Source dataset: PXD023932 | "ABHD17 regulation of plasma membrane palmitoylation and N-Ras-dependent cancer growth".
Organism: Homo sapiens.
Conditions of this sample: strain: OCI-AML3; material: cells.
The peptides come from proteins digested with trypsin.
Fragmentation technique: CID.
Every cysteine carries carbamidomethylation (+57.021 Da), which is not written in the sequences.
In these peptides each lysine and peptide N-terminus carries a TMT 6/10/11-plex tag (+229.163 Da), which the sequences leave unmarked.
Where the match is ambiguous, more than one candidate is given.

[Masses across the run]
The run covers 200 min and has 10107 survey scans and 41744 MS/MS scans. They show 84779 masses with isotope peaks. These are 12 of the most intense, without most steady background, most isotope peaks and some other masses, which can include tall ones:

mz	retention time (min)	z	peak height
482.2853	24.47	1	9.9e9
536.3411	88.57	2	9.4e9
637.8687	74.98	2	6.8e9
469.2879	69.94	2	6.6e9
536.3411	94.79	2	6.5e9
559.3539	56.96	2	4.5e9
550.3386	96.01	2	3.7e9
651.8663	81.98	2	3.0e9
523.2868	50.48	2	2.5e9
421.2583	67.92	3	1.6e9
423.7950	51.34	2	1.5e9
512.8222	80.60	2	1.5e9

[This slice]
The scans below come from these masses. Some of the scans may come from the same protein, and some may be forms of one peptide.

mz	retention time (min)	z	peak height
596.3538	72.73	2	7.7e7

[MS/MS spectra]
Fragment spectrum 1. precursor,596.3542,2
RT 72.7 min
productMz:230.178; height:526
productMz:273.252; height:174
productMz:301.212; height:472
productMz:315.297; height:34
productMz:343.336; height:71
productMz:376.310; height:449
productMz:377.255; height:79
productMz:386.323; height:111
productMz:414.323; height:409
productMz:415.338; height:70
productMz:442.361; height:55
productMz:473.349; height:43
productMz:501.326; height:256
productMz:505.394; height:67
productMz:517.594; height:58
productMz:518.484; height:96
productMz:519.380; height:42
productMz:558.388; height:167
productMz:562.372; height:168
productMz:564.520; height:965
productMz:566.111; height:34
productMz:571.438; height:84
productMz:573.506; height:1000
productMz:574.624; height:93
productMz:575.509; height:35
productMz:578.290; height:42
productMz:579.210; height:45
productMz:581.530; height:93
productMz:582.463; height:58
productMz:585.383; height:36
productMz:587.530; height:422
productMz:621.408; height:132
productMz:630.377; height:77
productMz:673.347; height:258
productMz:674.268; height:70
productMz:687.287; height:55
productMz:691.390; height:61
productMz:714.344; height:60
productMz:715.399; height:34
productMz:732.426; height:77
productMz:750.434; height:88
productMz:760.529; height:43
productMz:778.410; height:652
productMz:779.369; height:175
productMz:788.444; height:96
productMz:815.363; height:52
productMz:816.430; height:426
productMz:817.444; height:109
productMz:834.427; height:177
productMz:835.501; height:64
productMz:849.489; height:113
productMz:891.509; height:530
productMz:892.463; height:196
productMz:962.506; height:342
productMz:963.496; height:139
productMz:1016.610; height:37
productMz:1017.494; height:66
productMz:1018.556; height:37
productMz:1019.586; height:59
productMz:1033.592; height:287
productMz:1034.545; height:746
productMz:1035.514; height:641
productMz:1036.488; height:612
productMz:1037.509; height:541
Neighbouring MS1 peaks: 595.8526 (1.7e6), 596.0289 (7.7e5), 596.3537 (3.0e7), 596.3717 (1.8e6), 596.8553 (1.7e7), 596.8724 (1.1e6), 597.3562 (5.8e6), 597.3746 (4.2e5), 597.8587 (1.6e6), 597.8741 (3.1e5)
Annotated peaks:
m/z 691.390: y4
m/z 778.410: y5 +S
m/z 891.509: y6 +L
m/z 301.212: b1 +A
m/z 501.326: b3 +LS
m/z 630.377: b4 +T[+27.9949]
m/z 816.430: b6 +GE
m/z 473.349: a3
m/z 788.444: a6
m/z 817.444: b6 M+1
Proposed peptide: ALST[+27.9949]GEK (90%)
Protein: Peptidyl-prolyl cis-trans isomerase A (PPIA, P62937) (or a close relative)

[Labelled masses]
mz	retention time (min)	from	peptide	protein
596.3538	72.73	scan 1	ALST[+27.9949]GEK	PPIA (or a close relative)